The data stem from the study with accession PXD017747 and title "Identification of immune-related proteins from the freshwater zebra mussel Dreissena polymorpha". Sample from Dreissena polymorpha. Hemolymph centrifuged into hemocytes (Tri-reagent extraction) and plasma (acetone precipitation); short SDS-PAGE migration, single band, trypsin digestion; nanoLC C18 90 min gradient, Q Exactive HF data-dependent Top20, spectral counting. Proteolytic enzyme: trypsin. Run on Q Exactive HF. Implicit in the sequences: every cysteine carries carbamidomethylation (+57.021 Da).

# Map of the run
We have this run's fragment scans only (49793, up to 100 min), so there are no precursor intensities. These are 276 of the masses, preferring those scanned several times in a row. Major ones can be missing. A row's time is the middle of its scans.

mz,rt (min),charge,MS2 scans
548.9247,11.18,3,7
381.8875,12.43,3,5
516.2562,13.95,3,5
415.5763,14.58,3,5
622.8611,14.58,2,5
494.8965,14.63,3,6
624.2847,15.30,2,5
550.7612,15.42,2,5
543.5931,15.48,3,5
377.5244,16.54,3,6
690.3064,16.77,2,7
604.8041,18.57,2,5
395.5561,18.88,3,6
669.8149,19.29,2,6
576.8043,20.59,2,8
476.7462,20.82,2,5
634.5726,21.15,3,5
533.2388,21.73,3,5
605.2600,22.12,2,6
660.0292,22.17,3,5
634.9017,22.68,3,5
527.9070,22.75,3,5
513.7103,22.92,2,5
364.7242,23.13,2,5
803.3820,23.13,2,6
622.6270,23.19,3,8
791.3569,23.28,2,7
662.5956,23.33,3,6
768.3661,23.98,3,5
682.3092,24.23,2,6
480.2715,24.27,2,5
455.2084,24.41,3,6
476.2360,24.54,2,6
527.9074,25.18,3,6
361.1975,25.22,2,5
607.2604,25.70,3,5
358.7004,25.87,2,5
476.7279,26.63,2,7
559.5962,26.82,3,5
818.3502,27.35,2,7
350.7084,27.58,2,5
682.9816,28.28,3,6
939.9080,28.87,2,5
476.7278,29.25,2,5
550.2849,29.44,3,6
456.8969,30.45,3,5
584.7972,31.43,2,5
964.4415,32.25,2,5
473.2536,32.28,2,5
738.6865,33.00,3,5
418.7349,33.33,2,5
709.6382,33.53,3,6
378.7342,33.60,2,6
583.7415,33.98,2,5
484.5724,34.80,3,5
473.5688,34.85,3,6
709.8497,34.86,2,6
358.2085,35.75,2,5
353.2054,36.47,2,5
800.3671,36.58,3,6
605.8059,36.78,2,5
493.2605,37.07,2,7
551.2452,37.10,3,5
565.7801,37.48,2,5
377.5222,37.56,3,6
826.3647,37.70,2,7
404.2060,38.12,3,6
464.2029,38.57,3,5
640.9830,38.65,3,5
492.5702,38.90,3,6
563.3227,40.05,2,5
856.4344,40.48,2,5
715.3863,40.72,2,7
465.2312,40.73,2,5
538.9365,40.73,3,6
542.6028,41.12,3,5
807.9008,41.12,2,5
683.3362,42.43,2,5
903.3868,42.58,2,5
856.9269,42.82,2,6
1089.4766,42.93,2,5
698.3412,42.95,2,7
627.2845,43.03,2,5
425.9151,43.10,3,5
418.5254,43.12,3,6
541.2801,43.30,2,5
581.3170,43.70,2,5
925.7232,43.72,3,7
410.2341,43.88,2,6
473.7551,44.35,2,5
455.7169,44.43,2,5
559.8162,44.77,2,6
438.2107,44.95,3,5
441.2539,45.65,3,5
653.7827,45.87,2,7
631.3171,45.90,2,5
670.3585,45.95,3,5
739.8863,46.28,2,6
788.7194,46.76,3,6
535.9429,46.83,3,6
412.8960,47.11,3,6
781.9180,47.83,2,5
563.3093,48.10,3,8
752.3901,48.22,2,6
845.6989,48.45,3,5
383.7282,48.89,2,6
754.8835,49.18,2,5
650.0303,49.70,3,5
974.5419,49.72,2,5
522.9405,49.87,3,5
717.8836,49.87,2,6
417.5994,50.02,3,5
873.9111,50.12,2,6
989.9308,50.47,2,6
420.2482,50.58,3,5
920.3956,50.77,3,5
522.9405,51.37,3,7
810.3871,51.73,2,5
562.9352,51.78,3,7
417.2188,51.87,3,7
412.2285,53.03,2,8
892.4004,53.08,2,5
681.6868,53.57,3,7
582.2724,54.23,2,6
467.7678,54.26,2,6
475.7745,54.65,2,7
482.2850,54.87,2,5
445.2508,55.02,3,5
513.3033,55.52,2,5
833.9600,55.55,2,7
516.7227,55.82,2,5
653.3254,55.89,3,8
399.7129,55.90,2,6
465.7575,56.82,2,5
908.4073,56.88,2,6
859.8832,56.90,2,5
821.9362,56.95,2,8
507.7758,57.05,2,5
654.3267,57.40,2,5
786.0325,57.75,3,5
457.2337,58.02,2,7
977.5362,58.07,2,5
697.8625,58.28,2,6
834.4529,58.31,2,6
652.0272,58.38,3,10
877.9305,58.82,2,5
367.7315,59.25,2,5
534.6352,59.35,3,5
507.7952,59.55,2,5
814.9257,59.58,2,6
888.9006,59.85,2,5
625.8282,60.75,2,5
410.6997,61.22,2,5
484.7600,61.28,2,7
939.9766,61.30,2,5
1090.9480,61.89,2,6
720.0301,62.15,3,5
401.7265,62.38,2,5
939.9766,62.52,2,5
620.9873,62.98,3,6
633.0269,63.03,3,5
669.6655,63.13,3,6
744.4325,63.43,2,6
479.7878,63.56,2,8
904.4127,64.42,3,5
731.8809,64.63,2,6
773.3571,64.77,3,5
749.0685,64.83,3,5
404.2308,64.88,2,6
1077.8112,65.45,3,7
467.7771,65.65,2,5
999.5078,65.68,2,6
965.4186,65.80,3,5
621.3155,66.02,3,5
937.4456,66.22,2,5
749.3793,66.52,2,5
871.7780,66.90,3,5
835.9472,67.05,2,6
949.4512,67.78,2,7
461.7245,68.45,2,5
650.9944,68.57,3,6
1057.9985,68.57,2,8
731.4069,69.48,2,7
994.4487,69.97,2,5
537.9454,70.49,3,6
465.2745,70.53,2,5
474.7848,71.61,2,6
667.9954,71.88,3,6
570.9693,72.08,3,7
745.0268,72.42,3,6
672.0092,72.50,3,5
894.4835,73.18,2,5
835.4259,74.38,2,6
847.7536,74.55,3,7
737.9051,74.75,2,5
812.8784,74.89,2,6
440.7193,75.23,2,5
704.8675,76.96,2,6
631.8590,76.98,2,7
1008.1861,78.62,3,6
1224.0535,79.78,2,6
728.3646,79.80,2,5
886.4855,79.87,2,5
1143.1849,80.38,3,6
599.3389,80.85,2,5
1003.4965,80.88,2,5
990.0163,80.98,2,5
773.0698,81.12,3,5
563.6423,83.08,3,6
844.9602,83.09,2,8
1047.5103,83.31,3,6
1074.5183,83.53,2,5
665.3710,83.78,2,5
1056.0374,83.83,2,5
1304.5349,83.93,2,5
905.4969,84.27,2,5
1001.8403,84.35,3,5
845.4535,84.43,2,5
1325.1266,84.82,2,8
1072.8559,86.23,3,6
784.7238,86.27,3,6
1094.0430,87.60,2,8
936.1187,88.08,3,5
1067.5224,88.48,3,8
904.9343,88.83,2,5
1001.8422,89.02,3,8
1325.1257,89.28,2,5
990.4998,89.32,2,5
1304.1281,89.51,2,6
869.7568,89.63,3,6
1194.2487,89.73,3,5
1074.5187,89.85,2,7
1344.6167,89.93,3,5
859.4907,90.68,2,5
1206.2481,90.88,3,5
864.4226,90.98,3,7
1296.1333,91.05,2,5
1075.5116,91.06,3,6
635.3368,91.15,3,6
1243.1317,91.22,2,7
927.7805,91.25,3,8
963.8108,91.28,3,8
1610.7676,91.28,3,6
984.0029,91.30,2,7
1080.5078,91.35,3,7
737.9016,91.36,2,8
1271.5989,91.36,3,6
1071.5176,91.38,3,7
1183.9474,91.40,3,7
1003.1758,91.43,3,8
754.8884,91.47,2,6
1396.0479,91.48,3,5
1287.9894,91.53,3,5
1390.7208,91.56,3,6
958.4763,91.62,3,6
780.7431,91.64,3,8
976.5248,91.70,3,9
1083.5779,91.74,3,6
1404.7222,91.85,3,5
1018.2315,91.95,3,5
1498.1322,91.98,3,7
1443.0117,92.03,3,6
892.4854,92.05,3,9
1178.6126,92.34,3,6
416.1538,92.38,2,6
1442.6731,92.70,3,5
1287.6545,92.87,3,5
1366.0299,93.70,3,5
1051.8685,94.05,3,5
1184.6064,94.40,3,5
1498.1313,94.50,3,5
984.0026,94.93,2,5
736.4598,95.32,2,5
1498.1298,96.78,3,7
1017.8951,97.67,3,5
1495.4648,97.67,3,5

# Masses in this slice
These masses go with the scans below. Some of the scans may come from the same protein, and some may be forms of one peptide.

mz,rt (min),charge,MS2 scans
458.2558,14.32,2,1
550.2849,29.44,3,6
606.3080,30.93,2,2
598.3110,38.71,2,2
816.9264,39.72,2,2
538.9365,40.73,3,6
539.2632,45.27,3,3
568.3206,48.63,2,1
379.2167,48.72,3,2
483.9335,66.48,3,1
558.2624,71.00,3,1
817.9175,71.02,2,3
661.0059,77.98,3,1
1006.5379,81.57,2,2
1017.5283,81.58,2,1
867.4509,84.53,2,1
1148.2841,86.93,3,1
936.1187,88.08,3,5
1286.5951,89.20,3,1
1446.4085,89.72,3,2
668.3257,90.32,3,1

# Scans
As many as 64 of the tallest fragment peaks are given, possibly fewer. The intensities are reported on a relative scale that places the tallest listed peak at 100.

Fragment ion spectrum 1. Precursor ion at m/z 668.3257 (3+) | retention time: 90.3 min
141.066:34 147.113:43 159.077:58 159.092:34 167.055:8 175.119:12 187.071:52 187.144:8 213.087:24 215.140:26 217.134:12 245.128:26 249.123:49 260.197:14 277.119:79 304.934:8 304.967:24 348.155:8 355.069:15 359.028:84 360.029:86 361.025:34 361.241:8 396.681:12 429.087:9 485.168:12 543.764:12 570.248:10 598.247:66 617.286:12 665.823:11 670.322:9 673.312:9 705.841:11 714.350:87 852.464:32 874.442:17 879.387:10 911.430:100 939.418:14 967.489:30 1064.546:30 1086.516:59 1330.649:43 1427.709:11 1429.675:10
Peak identities: [(147.113, "y1"), (260.197, "y2"), (361.241, "y3"), (852.464, "y7"), (1086.516, "y9"), (543.764, "y9++"), (1330.649, "y11"), (665.823, "y11++"), (1427.709, "y12"), (714.350, "y12++"), (187.071, "b2"), (673.312, "b6"), (705.841, "y12-NH3++"), (159.077, "a2"), (159.092, "W immonium")]
Interpretation: GEFELPPFPDFGTWTIK, carrying a sodium ion in place of a proton (+21.982 Da) at an undetermined site
Probability correct: 90%

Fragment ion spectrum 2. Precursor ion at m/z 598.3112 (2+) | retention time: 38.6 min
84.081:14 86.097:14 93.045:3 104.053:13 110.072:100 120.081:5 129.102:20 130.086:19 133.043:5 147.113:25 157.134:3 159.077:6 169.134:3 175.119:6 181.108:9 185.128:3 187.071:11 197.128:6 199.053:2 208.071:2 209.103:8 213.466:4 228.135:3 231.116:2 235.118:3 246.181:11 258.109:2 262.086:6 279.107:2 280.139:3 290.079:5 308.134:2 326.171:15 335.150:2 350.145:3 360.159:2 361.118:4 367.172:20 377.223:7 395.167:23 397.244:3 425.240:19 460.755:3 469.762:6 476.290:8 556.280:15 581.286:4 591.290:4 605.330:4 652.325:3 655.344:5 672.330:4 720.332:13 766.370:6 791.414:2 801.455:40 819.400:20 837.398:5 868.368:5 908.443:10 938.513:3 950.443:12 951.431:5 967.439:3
Peak identities: [(147.113, "y1"), (246.181, "y2"), (377.223, "y3"), (476.290, "y4"), (605.330, "y5"), (801.455, "y7"), (938.513, "y8"), (469.762, "y8++"), (187.071, "b2"), (258.109, "b3"), (395.167, "b4"), (591.290, "b6"), (720.332, "b7"), (819.400, "b8"), (950.443, "b9"), (129.102, "y1-H2O"), (130.086, "y1-NH3"), (460.755, "y8-H2O++"), (159.077, "a2"), (367.172, "a4"), (169.134, "internal PV-CO"), (181.108, "internal AH-CO"), (197.128, "internal PV"), (209.103, "internal AH"), (231.116, "internal VM"), (235.118, "internal HP"), (280.139, "internal AAH"), (326.171, "internal PVE"), (360.159, "internal EVM"), (425.240, "internal PVEV"), (556.280, "internal PVEVM"), (655.344, "internal PVEVMV"), (84.081, "K-NH3 immonium"), (104.053, "M immonium"), (110.072, "H immonium")]
Interpretation: DAAHPVEVMVK
Probability correct: 99%
Probable second peptide in the scan: CEAANAFVCR/2 at m/z 599.26, with y1 175.119, b2 290.079, y2 335.150, b3 361.118, y4 581.286, y5 652.325, y6 766.370, y8 908.443

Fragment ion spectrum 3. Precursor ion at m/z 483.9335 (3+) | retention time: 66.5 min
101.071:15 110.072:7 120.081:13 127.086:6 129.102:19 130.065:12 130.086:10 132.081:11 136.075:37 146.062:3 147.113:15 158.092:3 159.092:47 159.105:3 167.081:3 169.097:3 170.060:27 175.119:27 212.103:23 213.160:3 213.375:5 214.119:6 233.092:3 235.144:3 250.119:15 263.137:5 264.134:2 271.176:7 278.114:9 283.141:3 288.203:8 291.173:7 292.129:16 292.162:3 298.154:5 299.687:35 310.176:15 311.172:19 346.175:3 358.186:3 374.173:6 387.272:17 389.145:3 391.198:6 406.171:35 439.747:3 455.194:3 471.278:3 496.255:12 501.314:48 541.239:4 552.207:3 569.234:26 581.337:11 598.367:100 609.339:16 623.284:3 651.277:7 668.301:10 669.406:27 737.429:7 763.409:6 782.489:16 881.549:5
Peak identities: [(175.119, "y1"), (288.203, "y2"), (387.272, "y3"), (501.314, "y4"), (598.367, "y5"), (299.687, "y5++"), (669.406, "y6"), (782.489, "y7"), (881.549, "y8"), (278.114, "b2"), (406.171, "b3"), (569.234, "b4"), (668.301, "b5"), (158.092, "y1-NH3"), (271.176, "y2-NH3"), (581.337, "y5-NH3"), (291.173, "y5-NH3++"), (389.145, "b3-NH3"), (552.207, "b4-NH3"), (651.277, "b5-NH3"), (250.119, "a2"), (541.239, "a4"), (169.097, "internal AP"), (212.103, "internal PN"), (213.160, "internal VL"), (214.119, "internal NV"), (235.144, "internal YV-CO"), (263.137, "internal YV"), (264.134, "internal YQ-CO"), (283.141, "internal APN"), (292.129, "internal YQ"), (311.172, "internal PNV"), (391.198, "internal QYV"), (455.194, "internal YQY"), (101.071, "Q immonium"), (136.075, "Y immonium")]
Interpretation: NYQYVLAPNVIR
Probability correct: 99%

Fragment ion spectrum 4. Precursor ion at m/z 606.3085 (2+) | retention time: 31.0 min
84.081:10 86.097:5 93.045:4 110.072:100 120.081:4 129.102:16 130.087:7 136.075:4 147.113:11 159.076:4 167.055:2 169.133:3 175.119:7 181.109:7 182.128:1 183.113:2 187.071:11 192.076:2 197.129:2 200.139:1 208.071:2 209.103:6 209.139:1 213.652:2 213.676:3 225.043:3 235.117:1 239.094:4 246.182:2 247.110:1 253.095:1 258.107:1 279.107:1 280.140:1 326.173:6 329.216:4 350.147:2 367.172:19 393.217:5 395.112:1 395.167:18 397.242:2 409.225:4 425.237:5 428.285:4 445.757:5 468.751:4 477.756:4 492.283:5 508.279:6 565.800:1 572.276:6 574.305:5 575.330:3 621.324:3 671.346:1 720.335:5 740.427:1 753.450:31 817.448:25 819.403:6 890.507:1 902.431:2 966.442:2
Against scan 2, the neutral mass is about 15.99 Da heavier. Recurring here: scan 2's b2, b3, b4, b7, b8, y1 and y2. Moved by the same mass: scan 2's b9 to 966.442, y3 to 393.217, y4 to 492.283, y5 to 621.324, y7 to 817.448.
Peak identities: [(147.113, "y1"), (246.182, "y2"), (393.217, "y3"), (492.283, "y4"), (621.324, "y5"), (817.448, "y7"), (409.225, "y7++"), (477.756, "y8++"), (187.071, "b2"), (258.107, "b3"), (395.167, "b4"), (720.335, "b7"), (819.403, "b8"), (966.442, "b9"), (129.102, "y1-H2O"), (130.087, "y1-NH3"), (329.216, "y3-CH4SO"), (428.285, "y4-CH4SO"), (753.450, "y7-CH4SO"), (890.507, "y8-CH4SO"), (445.757, "y8-CH4SO++"), (468.751, "y8-H2O++"), (902.431, "b9-CH4SO"), (159.076, "a2"), (367.172, "a4"), (574.305, "parent-CH4SO++"), (169.133, "internal PV-CO"), (181.109, "internal AH-CO"), (197.129, "internal PV"), (209.103, "internal AH"), (235.117, "internal HP"), (247.110, "internal VM(ox)"), (280.140, "internal AAH"), (326.173, "internal PVE"), (425.237, "internal PVEV"), (572.276, "internal PVEVM(ox)"), (671.346, "internal PVEVM(ox)V"), (84.081, "K-NH3 immonium"), (110.072, "H immonium")]
Interpretation: DAAHPVEVM(ox)VK
Probability correct: 99%

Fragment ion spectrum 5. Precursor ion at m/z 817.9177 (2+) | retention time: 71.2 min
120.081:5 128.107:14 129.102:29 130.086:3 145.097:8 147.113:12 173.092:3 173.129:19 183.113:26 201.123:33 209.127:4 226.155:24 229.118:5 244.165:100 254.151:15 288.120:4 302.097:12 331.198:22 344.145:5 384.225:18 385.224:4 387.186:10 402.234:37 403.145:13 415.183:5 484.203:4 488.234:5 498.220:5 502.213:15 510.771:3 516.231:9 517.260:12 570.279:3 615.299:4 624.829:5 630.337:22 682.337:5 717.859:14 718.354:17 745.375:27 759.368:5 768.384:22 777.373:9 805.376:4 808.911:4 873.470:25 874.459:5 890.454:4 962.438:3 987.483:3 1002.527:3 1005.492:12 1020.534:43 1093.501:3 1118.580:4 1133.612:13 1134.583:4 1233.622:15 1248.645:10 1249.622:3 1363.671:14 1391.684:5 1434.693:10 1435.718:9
Peak identities: [(147.113, "y1"), (244.165, "y2"), (331.198, "y3"), (402.234, "y4"), (517.260, "y5"), (630.337, "y6"), (745.375, "y7"), (873.470, "y8"), (1020.534, "y9"), (510.771, "y9++"), (1133.612, "y10"), (1248.645, "y11"), (624.829, "y11++"), (1363.671, "y12"), (682.337, "y12++"), (1434.693, "y13"), (717.859, "y13++"), (768.384, "y14++"), (201.123, "b2"), (387.186, "b4"), (502.213, "b5"), (615.299, "b6"), (890.454, "b8"), (1005.492, "b9"), (1118.580, "b10"), (1391.684, "b13"), (129.102, "y1-H2O"), (130.086, "y1-NH3"), (226.155, "y2-H2O"), (384.225, "y4-H2O"), (1002.527, "y9-H2O"), (759.368, "y14-H2O++"), (183.113, "b2-H2O"), (254.151, "b3-H2O"), (484.203, "b5-H2O"), (987.483, "b9-H2O"), (173.129, "a2"), (808.911, "parent-H2O++"), (145.097, "internal TA-CO"), (173.092, "internal TA"), (229.118, "internal DL"), (288.120, "internal TAD"), (302.097, "internal ADD"), (344.145, "internal DDL"), (403.145, "internal TADD"), (415.183, "internal ADDL"), (120.081, "F immonium"), (718.354, "y13++ isotope")]
Interpretation: VTADDLFKDIDASPK
Probability correct: 99%

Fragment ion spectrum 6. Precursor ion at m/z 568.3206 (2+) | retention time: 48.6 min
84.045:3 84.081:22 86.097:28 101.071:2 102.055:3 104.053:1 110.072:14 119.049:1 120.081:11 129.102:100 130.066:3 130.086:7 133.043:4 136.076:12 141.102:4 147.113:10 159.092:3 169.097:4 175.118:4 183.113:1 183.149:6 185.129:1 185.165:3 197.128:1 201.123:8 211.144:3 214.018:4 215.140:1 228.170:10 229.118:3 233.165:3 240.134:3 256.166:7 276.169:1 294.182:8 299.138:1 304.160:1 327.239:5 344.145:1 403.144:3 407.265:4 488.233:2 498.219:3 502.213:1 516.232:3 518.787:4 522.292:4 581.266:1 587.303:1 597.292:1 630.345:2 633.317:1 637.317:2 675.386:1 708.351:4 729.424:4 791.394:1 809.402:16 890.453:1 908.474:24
Peak identities: [(147.113, "y1"), (294.182, "y2"), (407.265, "y3"), (522.292, "y4"), (637.317, "y5"), (708.351, "y6"), (809.402, "y7"), (908.474, "y8"), (518.787, "y9++"), (228.170, "b2"), (327.239, "b3"), (129.102, "y1-H2O"), (130.086, "y1-NH3"), (276.169, "y2-H2O"), (791.394, "y7-H2O"), (890.453, "y8-H2O"), (211.144, "b2-NH3"), (344.145, "internal DDL"), (403.144, "internal TADD"), (84.081, "K-NH3 immonium"), (86.097, "L/I immonium"), (120.081, "F immonium")]
Interpretation: VKVTADDLFK
Probability correct: 99%

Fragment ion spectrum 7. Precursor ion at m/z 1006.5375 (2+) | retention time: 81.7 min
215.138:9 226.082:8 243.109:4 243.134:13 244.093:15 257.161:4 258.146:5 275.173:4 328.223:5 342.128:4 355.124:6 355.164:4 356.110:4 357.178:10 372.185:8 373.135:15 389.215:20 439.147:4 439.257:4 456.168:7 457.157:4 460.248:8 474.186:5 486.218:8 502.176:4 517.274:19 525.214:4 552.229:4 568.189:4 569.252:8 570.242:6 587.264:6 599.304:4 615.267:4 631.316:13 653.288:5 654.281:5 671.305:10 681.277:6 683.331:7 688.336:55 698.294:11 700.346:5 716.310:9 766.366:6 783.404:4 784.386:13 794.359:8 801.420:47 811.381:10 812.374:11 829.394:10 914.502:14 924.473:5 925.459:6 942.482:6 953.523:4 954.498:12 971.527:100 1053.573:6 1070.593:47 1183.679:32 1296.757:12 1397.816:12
Peak identities: [(275.173, "y2"), (389.215, "y3"), (460.248, "y4"), (517.274, "y5"), (631.316, "y6"), (688.336, "y7"), (801.420, "y8"), (914.502, "y9"), (971.527, "y10"), (1070.593, "y11"), (1183.679, "y12"), (1296.757, "y13"), (1397.816, "y14"), (243.134, "b2"), (357.178, "b3"), (486.218, "b4"), (615.267, "b5"), (716.310, "b6"), (829.394, "b7"), (942.482, "b8"), (257.161, "y2-H2O"), (258.146, "y2-NH3"), (372.185, "y3-NH3"), (671.305, "y7-NH3"), (784.386, "y8-NH3"), (954.498, "y10-NH3"), (1053.573, "y11-NH3"), (698.294, "b6-H2O"), (811.381, "b7-H2O"), (812.374, "b7-NH3"), (924.473, "b8-H2O"), (925.459, "b8-NH3"), (215.138, "a2"), (587.264, "a5"), (226.082, "internal EN-H2O"), (243.109, "internal NQ"), (244.093, "internal EN"), (328.223, "internal TLL"), (355.124, "internal ENE-H2O"), (373.135, "internal ENE"), (474.186, "internal NEET"), (502.176, "internal ENEE")]
Interpretation: LENEETLLVGILGNGANQK
Probability correct: 99%

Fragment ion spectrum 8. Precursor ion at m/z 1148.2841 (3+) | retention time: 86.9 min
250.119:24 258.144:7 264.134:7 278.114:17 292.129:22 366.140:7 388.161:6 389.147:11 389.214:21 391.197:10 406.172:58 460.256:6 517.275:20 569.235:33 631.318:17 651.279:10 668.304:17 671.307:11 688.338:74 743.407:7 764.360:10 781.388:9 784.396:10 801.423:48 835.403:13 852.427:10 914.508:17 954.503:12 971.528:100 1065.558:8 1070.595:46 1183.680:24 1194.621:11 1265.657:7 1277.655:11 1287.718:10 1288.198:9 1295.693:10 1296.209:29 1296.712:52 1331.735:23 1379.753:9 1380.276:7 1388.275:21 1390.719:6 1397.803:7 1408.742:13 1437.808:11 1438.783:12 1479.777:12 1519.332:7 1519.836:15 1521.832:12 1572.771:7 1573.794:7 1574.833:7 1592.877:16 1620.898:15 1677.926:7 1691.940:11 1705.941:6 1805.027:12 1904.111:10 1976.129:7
Against scan 7, this peptide measures about 1430.77 Da heavier. Recurring here: scan 7's y6, y7, y8, y9, y10, y11, y12 and y14.
Peak identities: [(389.214, "y3"), (460.256, "y4"), (517.275, "y5"), (631.318, "y6"), (688.338, "y7"), (801.423, "y8"), (914.508, "y9"), (971.528, "y10"), (1070.595, "y11"), (1183.680, "y12"), (1397.803, "y14"), (1296.209, "y24++"), (1331.735, "y25++"), (1388.275, "y26++"), (1437.808, "y27++"), (1519.332, "y28++"), (278.114, "b2"), (406.172, "b3"), (569.235, "b4"), (668.304, "b5"), (781.388, "b6"), (852.427, "b7"), (258.144, "y2-NH3"), (671.307, "y7-NH3"), (784.396, "y8-NH3"), (954.503, "y10-NH3"), (1379.753, "y26-NH3++"), (388.161, "b3-H2O"), (389.147, "b3-NH3"), (651.279, "b5-NH3"), (764.360, "b6-NH3"), (835.403, "b7-NH3"), (250.119, "a2"), (264.134, "internal YQ-CO"), (292.129, "internal YQ"), (391.197, "internal QYV"), (1296.712, "y24++ isotope"), (1519.836, "y28++ isotope")]
Interpretation: NYQYVLAPNVIRLENEETLLVGILGNGANQK
Probability correct: 99%

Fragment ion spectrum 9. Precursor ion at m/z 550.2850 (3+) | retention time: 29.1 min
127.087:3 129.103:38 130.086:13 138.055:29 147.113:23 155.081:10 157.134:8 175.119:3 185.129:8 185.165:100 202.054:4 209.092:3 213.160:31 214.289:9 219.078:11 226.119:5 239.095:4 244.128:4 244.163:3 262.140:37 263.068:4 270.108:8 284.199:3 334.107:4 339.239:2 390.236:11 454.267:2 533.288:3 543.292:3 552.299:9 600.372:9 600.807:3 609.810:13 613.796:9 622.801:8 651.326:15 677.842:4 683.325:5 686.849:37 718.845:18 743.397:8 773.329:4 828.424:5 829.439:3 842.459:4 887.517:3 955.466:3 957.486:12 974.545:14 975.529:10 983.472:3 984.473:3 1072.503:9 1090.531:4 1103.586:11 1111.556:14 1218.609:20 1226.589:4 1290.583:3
Peak identities: [(147.113, "y1"), (262.140, "y2"), (390.236, "y3"), (600.372, "y5"), (887.517, "y7"), (974.545, "y8"), (1103.586, "y9"), (552.299, "y9++"), (1218.609, "y10"), (609.810, "y10++"), (683.325, "y11++"), (718.845, "y12++"), (213.160, "b2"), (284.199, "b3"), (129.103, "y1-H2O"), (130.086, "y1-NH3"), (244.128, "y2-H2O"), (543.292, "y9-H2O++"), (600.807, "y10-H2O++"), (651.326, "y11-CH4SO++"), (686.849, "y12-CH4SO++"), (185.165, "a2"), (157.134, "internal LA-CO"), (185.129, "internal LA"), (219.078, "internal AM(ox)"), (263.068, "internal M(ox)D"), (334.107, "internal AM(ox)D"), (339.239, "internal PIK"), (454.267, "internal PIKD")]
Interpretation: VLAM(ox)DESMRPIKDK
Probability correct: 99%

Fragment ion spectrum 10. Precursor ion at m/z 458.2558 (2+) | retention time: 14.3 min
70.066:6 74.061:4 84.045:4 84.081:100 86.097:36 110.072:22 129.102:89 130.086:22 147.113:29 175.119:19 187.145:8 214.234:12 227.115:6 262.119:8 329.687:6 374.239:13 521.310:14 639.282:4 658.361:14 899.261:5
Peak identities: [(147.113, "y1"), (374.239, "y3"), (521.310, "y4"), (658.361, "y5"), (329.687, "y5++"), (129.102, "y1-H2O"), (130.086, "y1-NH3"), (639.282, "b5-NH3"), (84.045, "E-H2O immonium"), (84.081, "K-NH3 immonium"), (86.097, "L/I immonium"), (110.072, "H immonium")]
Interpretation: KEHFNIK
Probability correct: 90%

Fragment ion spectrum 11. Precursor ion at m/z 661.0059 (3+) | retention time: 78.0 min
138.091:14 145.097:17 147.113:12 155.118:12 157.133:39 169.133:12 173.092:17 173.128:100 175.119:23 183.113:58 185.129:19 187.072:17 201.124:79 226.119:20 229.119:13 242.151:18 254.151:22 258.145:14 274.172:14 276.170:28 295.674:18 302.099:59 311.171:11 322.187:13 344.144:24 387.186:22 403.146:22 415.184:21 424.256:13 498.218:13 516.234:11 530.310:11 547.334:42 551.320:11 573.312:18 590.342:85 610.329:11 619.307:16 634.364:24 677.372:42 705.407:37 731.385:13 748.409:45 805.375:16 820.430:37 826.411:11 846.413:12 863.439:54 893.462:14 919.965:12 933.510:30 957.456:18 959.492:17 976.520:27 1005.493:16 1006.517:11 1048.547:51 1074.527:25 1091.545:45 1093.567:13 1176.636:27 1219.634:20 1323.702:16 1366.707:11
Against scan 5, the neutral mass is about 346.18 Da heavier. Recurring here: scan 5's b2, b4 and b9. Shifted by that mass: scan 5's y2 to 590.342 (y4 here), y3 to 677.372 (y5 here), y4 to 748.409 (y6 here), y5 to 863.439 (y7 here), y6 to 976.520 (y8 here).
Peak identities: [(175.119, "y1"), (322.187, "y2"), (590.342, "y4"), (295.674, "y4++"), (677.372, "y5"), (748.409, "y6"), (863.439, "y7"), (976.520, "y8"), (1091.545, "y9"), (1219.634, "y10"), (610.329, "y10++"), (1366.707, "y11"), (201.124, "b2"), (387.186, "b4"), (1005.493, "b9"), (573.312, "y4-NH3"), (731.385, "y6-NH3"), (846.413, "y7-NH3"), (959.492, "y8-NH3"), (1074.527, "y9-NH3"), (183.113, "b2-H2O"), (254.151, "b3-H2O"), (173.128, "a2"), (145.097, "internal TA-CO"), (173.092, "internal TA"), (187.072, "internal AD"), (229.119, "internal DL"), (276.170, "internal FK"), (302.099, "internal ADD"), (344.144, "internal DDL"), (403.146, "internal TADD"), (415.184, "internal ADDL")]
Interpretation: VTADDLFKDIDASPK(carb)FR
Probability correct: 90%

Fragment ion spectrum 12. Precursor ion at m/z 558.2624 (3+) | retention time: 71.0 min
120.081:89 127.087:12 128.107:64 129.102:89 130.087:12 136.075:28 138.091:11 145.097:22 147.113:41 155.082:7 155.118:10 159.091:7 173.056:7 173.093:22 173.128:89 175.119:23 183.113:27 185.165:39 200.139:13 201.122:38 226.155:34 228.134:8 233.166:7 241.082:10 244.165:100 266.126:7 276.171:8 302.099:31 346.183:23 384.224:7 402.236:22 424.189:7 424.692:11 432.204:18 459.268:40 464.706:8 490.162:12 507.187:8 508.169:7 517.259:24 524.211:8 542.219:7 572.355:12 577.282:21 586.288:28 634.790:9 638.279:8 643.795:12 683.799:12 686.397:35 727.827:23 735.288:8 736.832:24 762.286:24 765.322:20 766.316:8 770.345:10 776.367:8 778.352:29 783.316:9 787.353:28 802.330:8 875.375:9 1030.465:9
Against scan 5, the neutral mass is about 37.94 Da heavier. The peaks in common include that scan's b2, y1, y2, y4 and y5. Shifted by that mass, divided by the ion's charge: that scan's y7 to 783.316, y11++ to 643.795, y13++ to 736.832, y14++ to 787.353.
Peak identities: [(147.113, "y1"), (244.165, "y2"), (402.236, "y4"), (517.259, "y5"), (783.316, "y7"), (586.288, "y10++"), (643.795, "y11++"), (736.832, "y13++"), (787.353, "y14++"), (201.122, "b2"), (129.102, "y1-H2O"), (130.087, "y1-NH3"), (226.155, "y2-H2O"), (384.224, "y4-H2O"), (577.282, "y10-H2O++"), (634.790, "y11-H2O++"), (727.827, "y13-H2O++"), (778.352, "y14-H2O++"), (183.113, "b2-H2O"), (173.128, "a2"), (145.097, "internal TA-CO"), (155.082, "internal TA-H2O"), (173.093, "internal TA"), (276.171, "internal FK"), (302.099, "internal ADD"), (120.081, "F immonium")]
Interpretation: VTADDLFKDIDASPK plus a calcium ion in place of two protons (+37.947 Da), site not determined
Probability correct: 90%

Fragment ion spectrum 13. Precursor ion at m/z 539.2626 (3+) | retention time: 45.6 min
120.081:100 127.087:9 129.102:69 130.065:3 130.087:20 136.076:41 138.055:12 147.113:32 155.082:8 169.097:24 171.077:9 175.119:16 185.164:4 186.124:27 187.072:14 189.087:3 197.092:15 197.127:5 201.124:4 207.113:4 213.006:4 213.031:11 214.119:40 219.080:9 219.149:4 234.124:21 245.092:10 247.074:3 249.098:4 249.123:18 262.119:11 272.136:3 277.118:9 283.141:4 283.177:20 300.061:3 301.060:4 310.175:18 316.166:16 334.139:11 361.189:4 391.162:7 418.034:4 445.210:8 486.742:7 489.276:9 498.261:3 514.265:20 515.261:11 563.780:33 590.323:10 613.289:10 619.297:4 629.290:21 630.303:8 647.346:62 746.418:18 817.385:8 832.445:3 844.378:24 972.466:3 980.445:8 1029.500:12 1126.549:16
Peak identities: [(147.113, "y1"), (310.175, "y2"), (514.265, "y4"), (629.290, "y5"), (844.378, "y7"), (486.742, "y8++"), (1029.500, "y9"), (1126.549, "y10"), (563.780, "y10++"), (214.119, "b2"), (361.189, "b3"), (129.102, "y1-H2O"), (130.087, "y1-NH3"), (249.123, "y4-NH3++"), (619.297, "y11-H2O++"), (197.092, "b2-NH3"), (186.124, "a2"), (127.087, "internal PG-CO"), (155.082, "internal PG"), (234.124, "internal NF-CO"), (262.119, "internal NF"), (277.118, "internal FE"), (283.177, "internal PGK"), (391.162, "internal NFE"), (613.289, "internal PGKSQN(deam)"), (120.081, "F immonium"), (136.076, "Y immonium")]
Interpretation: VNFEPGKSQN(deam)GFYK
Probability correct: 99%

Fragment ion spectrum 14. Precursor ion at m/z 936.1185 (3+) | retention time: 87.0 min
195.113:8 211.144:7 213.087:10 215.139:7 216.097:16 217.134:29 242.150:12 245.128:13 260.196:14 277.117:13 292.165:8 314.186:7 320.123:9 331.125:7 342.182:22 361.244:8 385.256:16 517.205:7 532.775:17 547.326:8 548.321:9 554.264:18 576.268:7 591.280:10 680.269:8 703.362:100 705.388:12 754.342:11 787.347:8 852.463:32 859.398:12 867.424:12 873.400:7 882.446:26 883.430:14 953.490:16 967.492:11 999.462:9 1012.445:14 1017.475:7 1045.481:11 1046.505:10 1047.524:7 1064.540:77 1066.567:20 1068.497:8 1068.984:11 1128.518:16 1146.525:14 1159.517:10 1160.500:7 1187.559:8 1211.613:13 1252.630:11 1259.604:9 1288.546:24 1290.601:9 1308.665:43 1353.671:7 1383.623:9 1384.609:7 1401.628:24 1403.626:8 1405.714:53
Compared with scan 1, the neutral mass is about 803.38 Da heavier. Recurring here: that scan's y2, y3 and y7.
Peak identities: [(260.196, "y2"), (361.244, "y3"), (547.326, "y4"), (705.388, "y6"), (852.463, "y7"), (967.492, "y8"), (1064.540, "y9"), (532.775, "y9++"), (1211.613, "y10"), (1308.665, "y11"), (1405.714, "y12"), (703.362, "y12++"), (216.097, "b2"), (331.125, "b3"), (1012.445, "b9"), (1159.517, "b10"), (1288.546, "b11"), (1401.628, "b12"), (1047.524, "y9-NH3"), (517.205, "b5-H2O"), (680.269, "b6-H2O"), (1383.623, "b12-H2O"), (1384.609, "b12-NH3"), (195.113, "internal PP"), (211.144, "internal LP"), (213.087, "internal PD"), (215.139, "internal TI"), (217.134, "internal PF-CO"), (245.128, "internal PF"), (277.117, "internal EF"), (292.165, "internal YK"), (320.123, "internal N(deam)GF"), (342.182, "internal PPF"), (554.264, "internal PPFPD")]
Interpretation: SQN(deam)GFYKGEFELPPFPDFGTWTIK
Probability correct: 98%

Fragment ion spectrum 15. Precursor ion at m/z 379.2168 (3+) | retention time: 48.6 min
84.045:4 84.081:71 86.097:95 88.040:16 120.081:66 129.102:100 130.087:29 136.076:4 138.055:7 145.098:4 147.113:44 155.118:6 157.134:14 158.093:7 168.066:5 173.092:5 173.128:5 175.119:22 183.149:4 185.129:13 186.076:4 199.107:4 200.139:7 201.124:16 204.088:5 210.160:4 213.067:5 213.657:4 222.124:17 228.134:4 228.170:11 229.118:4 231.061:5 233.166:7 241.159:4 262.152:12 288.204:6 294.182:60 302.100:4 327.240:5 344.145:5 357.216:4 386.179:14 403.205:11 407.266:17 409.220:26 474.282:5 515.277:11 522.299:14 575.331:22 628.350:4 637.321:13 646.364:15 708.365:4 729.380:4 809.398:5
Same neutral mass as scan 6, at another charge and at about the same time. Recurring here: that scan's b3, y1, y2, y3, y4, y5, y6 and y7.
Peak identities: [(147.113, "y1"), (294.182, "y2"), (407.266, "y3"), (522.299, "y4"), (637.321, "y5"), (708.365, "y6"), (809.398, "y7"), (228.170, "b2"), (327.240, "b3"), (729.380, "b7"), (129.102, "y1-H2O"), (130.087, "y1-NH3"), (210.160, "b2-H2O"), (155.118, "b3-H2O++"), (241.159, "b5-H2O++"), (145.098, "internal TA-CO"), (173.092, "internal TA"), (173.128, "internal VT-CO"), (201.124, "internal VT"), (229.118, "internal DL"), (231.061, "internal DD"), (302.100, "internal ADD"), (344.145, "internal DDL"), (84.081, "K-NH3 immonium"), (86.097, "L/I immonium"), (88.040, "D immonium"), (120.081, "F immonium")]
Interpretation: VKVTADDLFK
Probability correct: 99%

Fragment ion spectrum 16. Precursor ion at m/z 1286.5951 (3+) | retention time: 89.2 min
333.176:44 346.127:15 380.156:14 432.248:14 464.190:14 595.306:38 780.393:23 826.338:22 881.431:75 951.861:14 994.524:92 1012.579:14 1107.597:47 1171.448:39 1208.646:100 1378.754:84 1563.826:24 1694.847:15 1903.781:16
Peak identities: [(333.176, "y3"), (432.248, "y4"), (595.306, "y5"), (780.393, "y7"), (881.431, "y8"), (994.524, "y9"), (1107.597, "y10"), (1208.646, "y11"), (1378.754, "y13"), (1563.826, "y15"), (826.338, "b7"), (1171.448, "b11"), (951.861, "b19++")]
Interpretation: EMEAHDLGCGAGGGTNSEEIFMNAGLTILTNAYVDAK with an M+1 precursor
Probability correct: 90%

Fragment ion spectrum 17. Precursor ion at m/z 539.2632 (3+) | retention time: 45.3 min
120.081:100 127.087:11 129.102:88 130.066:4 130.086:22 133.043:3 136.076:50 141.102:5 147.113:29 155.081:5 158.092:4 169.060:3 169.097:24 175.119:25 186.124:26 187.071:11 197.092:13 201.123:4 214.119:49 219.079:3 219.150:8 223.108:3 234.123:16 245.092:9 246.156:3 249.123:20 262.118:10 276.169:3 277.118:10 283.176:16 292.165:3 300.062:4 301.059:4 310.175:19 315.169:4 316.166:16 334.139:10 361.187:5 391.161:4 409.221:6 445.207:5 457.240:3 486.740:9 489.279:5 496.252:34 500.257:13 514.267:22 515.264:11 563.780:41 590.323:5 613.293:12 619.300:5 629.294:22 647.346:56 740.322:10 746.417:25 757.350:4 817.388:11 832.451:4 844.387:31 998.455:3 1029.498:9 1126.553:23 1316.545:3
Same precursor as scan 13 and at about the same time. The peaks in common include scan 13's y2, y4, y5, y7, y8++, y9, y10 and y10++.
Peak identities: [(147.113, "y1"), (310.175, "y2"), (457.240, "y3"), (514.267, "y4"), (629.294, "y5"), (757.350, "y6"), (844.387, "y7"), (486.740, "y8++"), (1029.498, "y9"), (1126.553, "y10"), (563.780, "y10++"), (214.119, "b2"), (361.187, "b3"), (129.102, "y1-H2O"), (130.086, "y1-NH3"), (292.165, "y2-H2O"), (496.252, "y4-H2O"), (249.123, "y4-NH3++"), (740.322, "y6-NH3"), (619.300, "y11-H2O++"), (197.092, "b2-NH3"), (186.124, "a2"), (127.087, "internal PG-CO"), (155.081, "internal PG"), (234.123, "internal NF-CO"), (262.118, "internal NF"), (277.118, "internal FE"), (283.176, "internal PGK"), (391.161, "internal NFE"), (613.293, "internal PGKSQN(deam)"), (120.081, "F immonium"), (136.076, "Y immonium")]
Interpretation: VNFEPGKSQN(deam)GFYK
Probability correct: 99%

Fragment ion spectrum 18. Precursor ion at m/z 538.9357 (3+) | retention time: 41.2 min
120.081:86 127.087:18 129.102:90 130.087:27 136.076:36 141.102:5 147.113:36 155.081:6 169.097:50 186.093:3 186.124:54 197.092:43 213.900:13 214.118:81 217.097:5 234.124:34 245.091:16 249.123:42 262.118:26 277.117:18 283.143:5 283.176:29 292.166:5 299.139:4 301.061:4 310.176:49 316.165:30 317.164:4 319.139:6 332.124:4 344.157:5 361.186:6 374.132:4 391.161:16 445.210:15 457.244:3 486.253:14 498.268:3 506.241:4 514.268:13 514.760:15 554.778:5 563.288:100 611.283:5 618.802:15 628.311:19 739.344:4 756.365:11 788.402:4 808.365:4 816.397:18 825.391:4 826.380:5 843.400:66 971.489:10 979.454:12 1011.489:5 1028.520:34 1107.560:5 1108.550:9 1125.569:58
Relative to scan 13, the neutral mass is about 0.98 Da lighter. The peaks in common include scan 13's b2, b3, y1, y2 and y4. Shifted by that mass, divided by the ion's charge: scan 13's y5 to 628.311, y7 to 843.400, y8++ to 486.253, y9 to 1028.520, y10 to 1125.569.
Peak identities: [(147.113, "y1"), (310.176, "y2"), (457.244, "y3"), (514.268, "y4"), (628.311, "y5"), (756.365, "y6"), (843.400, "y7"), (971.489, "y8"), (486.253, "y8++"), (1028.520, "y9"), (514.760, "y9++"), (1125.569, "y10"), (563.288, "y10++"), (214.118, "b2"), (361.186, "b3"), (129.102, "y1-H2O"), (130.087, "y1-NH3"), (292.166, "y2-H2O"), (249.123, "y4-NH3++"), (611.283, "y5-NH3"), (739.344, "y6-NH3"), (825.391, "y7-H2O"), (826.380, "y7-NH3"), (1011.489, "y9-NH3"), (506.241, "y9-NH3++"), (1107.560, "y10-H2O"), (1108.550, "y10-NH3"), (554.778, "y10-NH3++"), (618.802, "y11-H2O++"), (197.092, "b2-NH3"), (344.157, "b3-NH3"), (186.124, "a2"), (127.087, "internal PG-CO"), (155.081, "internal PG"), (234.124, "internal NF-CO"), (262.118, "internal NF"), (277.117, "internal FE"), (283.176, "internal PGK"), (319.139, "internal NGF"), (391.161, "internal NFE"), (498.268, "internal PGKSQ"), (120.081, "F immonium"), (136.076, "Y immonium")]
Interpretation: VNFEPGKSQNGFYK
Probability correct: 99%

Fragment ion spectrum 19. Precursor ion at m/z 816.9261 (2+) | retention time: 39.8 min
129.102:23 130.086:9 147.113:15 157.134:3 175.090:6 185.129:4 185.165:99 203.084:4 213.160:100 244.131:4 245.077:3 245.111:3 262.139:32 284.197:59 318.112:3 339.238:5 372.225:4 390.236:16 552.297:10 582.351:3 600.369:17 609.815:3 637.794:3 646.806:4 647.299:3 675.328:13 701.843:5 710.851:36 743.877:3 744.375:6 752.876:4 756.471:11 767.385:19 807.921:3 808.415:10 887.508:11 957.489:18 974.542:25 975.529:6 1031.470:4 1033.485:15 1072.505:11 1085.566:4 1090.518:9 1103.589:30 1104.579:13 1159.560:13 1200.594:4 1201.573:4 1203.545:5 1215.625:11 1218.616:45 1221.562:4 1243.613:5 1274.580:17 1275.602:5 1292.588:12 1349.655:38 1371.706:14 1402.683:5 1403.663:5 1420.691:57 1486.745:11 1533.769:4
Compared with scan 9, the neutral mass is about 16.00 Da lighter. The peaks in common include scan 9's y3, y5, y7, y8, y9, y9++, y10 and y10++. Shifted by that mass, divided by the ion's charge: that scan's y11++ to 675.328, y12++ to 710.851.
Peak identities: [(147.113, "y1"), (262.139, "y2"), (390.236, "y3"), (600.369, "y5"), (756.471, "y6"), (887.508, "y7"), (974.542, "y8"), (1103.589, "y9"), (552.297, "y9++"), (1218.616, "y10"), (609.815, "y10++"), (1349.655, "y11"), (675.328, "y11++"), (1420.691, "y12"), (710.851, "y12++"), (1533.769, "y13"), (767.385, "y13++"), (213.160, "b2"), (284.197, "b3"), (1033.485, "b9"), (1243.613, "b11"), (1371.706, "b12"), (1486.745, "b13"), (743.877, "b13++"), (129.102, "y1-H2O"), (130.086, "y1-NH3"), (244.131, "y2-H2O"), (245.111, "y2-NH3"), (372.225, "y3-H2O"), (582.351, "y5-H2O"), (1085.566, "y9-H2O"), (1200.594, "y10-H2O"), (1201.573, "y10-NH3"), (1402.683, "y12-H2O"), (1403.663, "y12-NH3"), (701.843, "y12-H2O++"), (185.165, "a2"), (1215.625, "a11"), (807.921, "parent-H2O++"), (808.415, "parent-NH3++"), (157.134, "internal LA-CO"), (175.090, "internal AM-CO"), (185.129, "internal LA"), (203.084, "internal AM"), (245.077, "internal DE"), (318.112, "internal AMD"), (339.238, "internal PIK"), (744.375, "b13++ isotope")]
Interpretation: VLAMDESMRPIKDK
Probability correct: 99%

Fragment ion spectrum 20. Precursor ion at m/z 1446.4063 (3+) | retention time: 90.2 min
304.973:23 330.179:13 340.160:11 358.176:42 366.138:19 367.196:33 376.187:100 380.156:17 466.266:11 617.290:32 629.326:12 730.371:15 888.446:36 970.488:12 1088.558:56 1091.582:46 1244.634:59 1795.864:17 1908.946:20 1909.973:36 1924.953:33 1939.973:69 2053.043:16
Peak identities: [(367.196, "y3"), (466.266, "y4"), (629.326, "y5"), (730.371, "y6"), (888.446, "y8"), (1088.558, "y10"), (1244.634, "y12"), (1939.973, "y18"), (970.488, "y18++"), (2053.043, "y19"), (376.187, "b3"), (358.176, "b3-H2O"), (340.160, "internal PNQ"), (617.290, "internal PTFGVD")]
Interpretation: EFVLPTFGVDITTDTENKYILPNQENIGVTVSATYVYGK with an M+1 precursor
Probability correct: 65%
Alternative assignments: EFVLPTFGVDITTDTEN(deam)KYILPNQENIGVTVSATYVYGK, probability 25%
The 1 Da shift has two readings: isotope or deamidation.

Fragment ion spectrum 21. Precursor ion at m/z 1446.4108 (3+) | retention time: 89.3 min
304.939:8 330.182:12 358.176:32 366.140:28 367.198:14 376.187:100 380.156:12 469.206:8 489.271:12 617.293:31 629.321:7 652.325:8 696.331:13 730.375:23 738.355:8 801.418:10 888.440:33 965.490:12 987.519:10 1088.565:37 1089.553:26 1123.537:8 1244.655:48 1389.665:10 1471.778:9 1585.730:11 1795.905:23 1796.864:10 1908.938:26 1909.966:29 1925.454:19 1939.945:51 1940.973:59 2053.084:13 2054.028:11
Peak identities: [(367.198, "y3"), (629.321, "y5"), (730.375, "y6"), (801.418, "y7"), (888.440, "y8"), (987.519, "y9"), (1088.565, "y10"), (1244.655, "y12"), (1471.778, "y14"), (1940.973, "y18"), (2054.028, "y19"), (376.187, "b3"), (489.271, "b4"), (358.176, "b3-H2O"), (1795.905, "b33-NH3++"), (617.293, "internal PTFGVD")]
Interpretation: EFVLPTFGVDITTDTENKYILPN(deam)QENIGVTVSATYVYGK
Probability correct: 50%
Alternative assignments: EFVLPTFGVDITTDTENKYILPNQENIGVTVSATYVYGK with an M+1 precursor, probability 20%; EFVLPTFGVDITTDTENKYILPNQ(deam)ENIGVTVSATYVYGK, probability 10%; another sequence or form, probability 20%
The 1 Da shift has two readings: isotope or deamidation.

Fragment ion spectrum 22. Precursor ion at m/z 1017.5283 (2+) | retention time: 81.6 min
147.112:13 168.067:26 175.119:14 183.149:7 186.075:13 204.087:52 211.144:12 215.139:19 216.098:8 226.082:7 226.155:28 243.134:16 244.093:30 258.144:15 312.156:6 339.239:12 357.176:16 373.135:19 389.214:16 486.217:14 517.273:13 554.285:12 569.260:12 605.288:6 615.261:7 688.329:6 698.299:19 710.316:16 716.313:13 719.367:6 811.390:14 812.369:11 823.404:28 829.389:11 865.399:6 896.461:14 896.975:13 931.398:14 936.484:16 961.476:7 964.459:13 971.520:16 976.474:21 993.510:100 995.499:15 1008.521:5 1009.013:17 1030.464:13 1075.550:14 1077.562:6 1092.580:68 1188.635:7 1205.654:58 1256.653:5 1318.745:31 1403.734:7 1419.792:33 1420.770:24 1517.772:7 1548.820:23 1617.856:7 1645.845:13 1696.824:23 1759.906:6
Peak identities: nothing assigned
Interpretation: no peptide assigned

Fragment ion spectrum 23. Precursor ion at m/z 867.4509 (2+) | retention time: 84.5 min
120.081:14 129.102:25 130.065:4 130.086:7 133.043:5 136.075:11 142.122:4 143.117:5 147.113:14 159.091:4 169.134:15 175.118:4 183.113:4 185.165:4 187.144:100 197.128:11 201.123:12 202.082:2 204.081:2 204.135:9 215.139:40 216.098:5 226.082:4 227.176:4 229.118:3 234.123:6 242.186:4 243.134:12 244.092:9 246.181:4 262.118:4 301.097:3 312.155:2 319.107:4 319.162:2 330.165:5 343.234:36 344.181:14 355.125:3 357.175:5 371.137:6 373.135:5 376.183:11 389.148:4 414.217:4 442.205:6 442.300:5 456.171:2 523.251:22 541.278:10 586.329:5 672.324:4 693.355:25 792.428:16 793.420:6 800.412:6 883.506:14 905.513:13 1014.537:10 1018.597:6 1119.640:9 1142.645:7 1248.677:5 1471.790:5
Peak identities: [(147.113, "y1"), (204.135, "y2"), (319.162, "y3"), (376.183, "y4"), (523.251, "y5"), (693.355, "y7"), (792.428, "y8"), (905.513, "y9"), (1018.597, "y10"), (1119.640, "y11"), (1248.677, "y12"), (243.134, "b2"), (357.175, "b3"), (129.102, "y1-H2O"), (130.086, "y1-NH3"), (215.139, "a2"), (344.181, "internal ETL"), (355.125, "internal ENE-H2O"), (373.135, "internal ENE"), (120.081, "F immonium")]
Interpretation: LENEETLLVGIFGDGK
Probability correct: 99%

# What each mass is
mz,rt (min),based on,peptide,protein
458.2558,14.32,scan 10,KEHFNIK,a variant or close relative of Uncharacterized protein (A0A9D4I8P9)
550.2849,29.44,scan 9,VLAM(ox)DESMRPIKDK,Uncharacterized protein (A0A9D4I8P9)
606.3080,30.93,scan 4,DAAHPVEVM(ox)VK,a variant or close relative of Uncharacterized protein (A0A9D4I8P9)
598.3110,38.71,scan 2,DAAHPVEVMVK,a variant or close relative of Uncharacterized protein (A0A9D4I8P9)
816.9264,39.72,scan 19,VLAMDESMRPIKDK,Uncharacterized protein (A0A9D4I8P9)
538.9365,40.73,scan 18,VNFEPGKSQNGFYK,Uncharacterized protein (A0A9D4I8P9)
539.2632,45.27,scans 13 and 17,VNFEPGKSQN(deam)GFYK,Uncharacterized protein (A0A9D4I8P9)
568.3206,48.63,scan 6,VKVTADDLFK,Uncharacterized protein (A0A9D4I8P9)
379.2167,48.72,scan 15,VKVTADDLFK,Uncharacterized protein (A0A9D4I8P9)
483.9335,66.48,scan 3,NYQYVLAPNVIR,Uncharacterized protein (A0A9D4I8P9)
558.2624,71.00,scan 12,VTADDLFKDIDASPK + a calcium ion in place of two protons (+37.947 Da) (site open),Uncharacterized protein (A0A9D4I8P9)
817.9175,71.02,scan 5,VTADDLFKDIDASPK,Uncharacterized protein (A0A9D4I8P9)
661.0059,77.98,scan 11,VTADDLFKDIDASPK(carb)FR,Uncharacterized protein (A0A9D4I8P9)
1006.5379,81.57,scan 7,LENEETLLVGILGNGANQK,Uncharacterized protein (A0A9D4I8P9)
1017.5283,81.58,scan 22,no label,-
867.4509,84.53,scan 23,LENEETLLVGIFGDGK,a variant or close relative of Uncharacterized protein (A0A9D4I8P9)
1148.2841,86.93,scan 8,NYQYVLAPNVIRLENEETLLVGILGNGANQK,Uncharacterized protein (A0A9D4I8P9)
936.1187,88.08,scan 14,SQN(deam)GFYKGEFELPPFPDFGTWTIK,Uncharacterized protein (A0A9D4I8P9)
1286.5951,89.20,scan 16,EMEAHDLGCGAGGGTNSEEIFMNAGLTILTNAYVDAK with an M+1 precursor,a variant or close relative of Uncharacterized protein (A0A9D4I8P9)
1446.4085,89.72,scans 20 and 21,EFVLPTFGVDITTDTENKYILPNQENIGVTVSATYVYGK with an M+1 precursor (uncertain),a variant or close relative of Uncharacterized protein (A0A9D4I8P9)
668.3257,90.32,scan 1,GEFELPPFPDFGTWTIK with a sodium ion in place of a proton (+21.982 Da) (unlocalised),Uncharacterized protein (A0A9D4I8P9)

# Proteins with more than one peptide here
- Scans 1, 2, 3, 4, 5, 6, 7, 8, 9, 10, 11, 12, 13, 14, 15, 16, 17, 18, 19, 20, 21 and 23: 15 peptides of Uncharacterized protein (DPMN_187041, A0A9D4I8P9) or of its close relatives.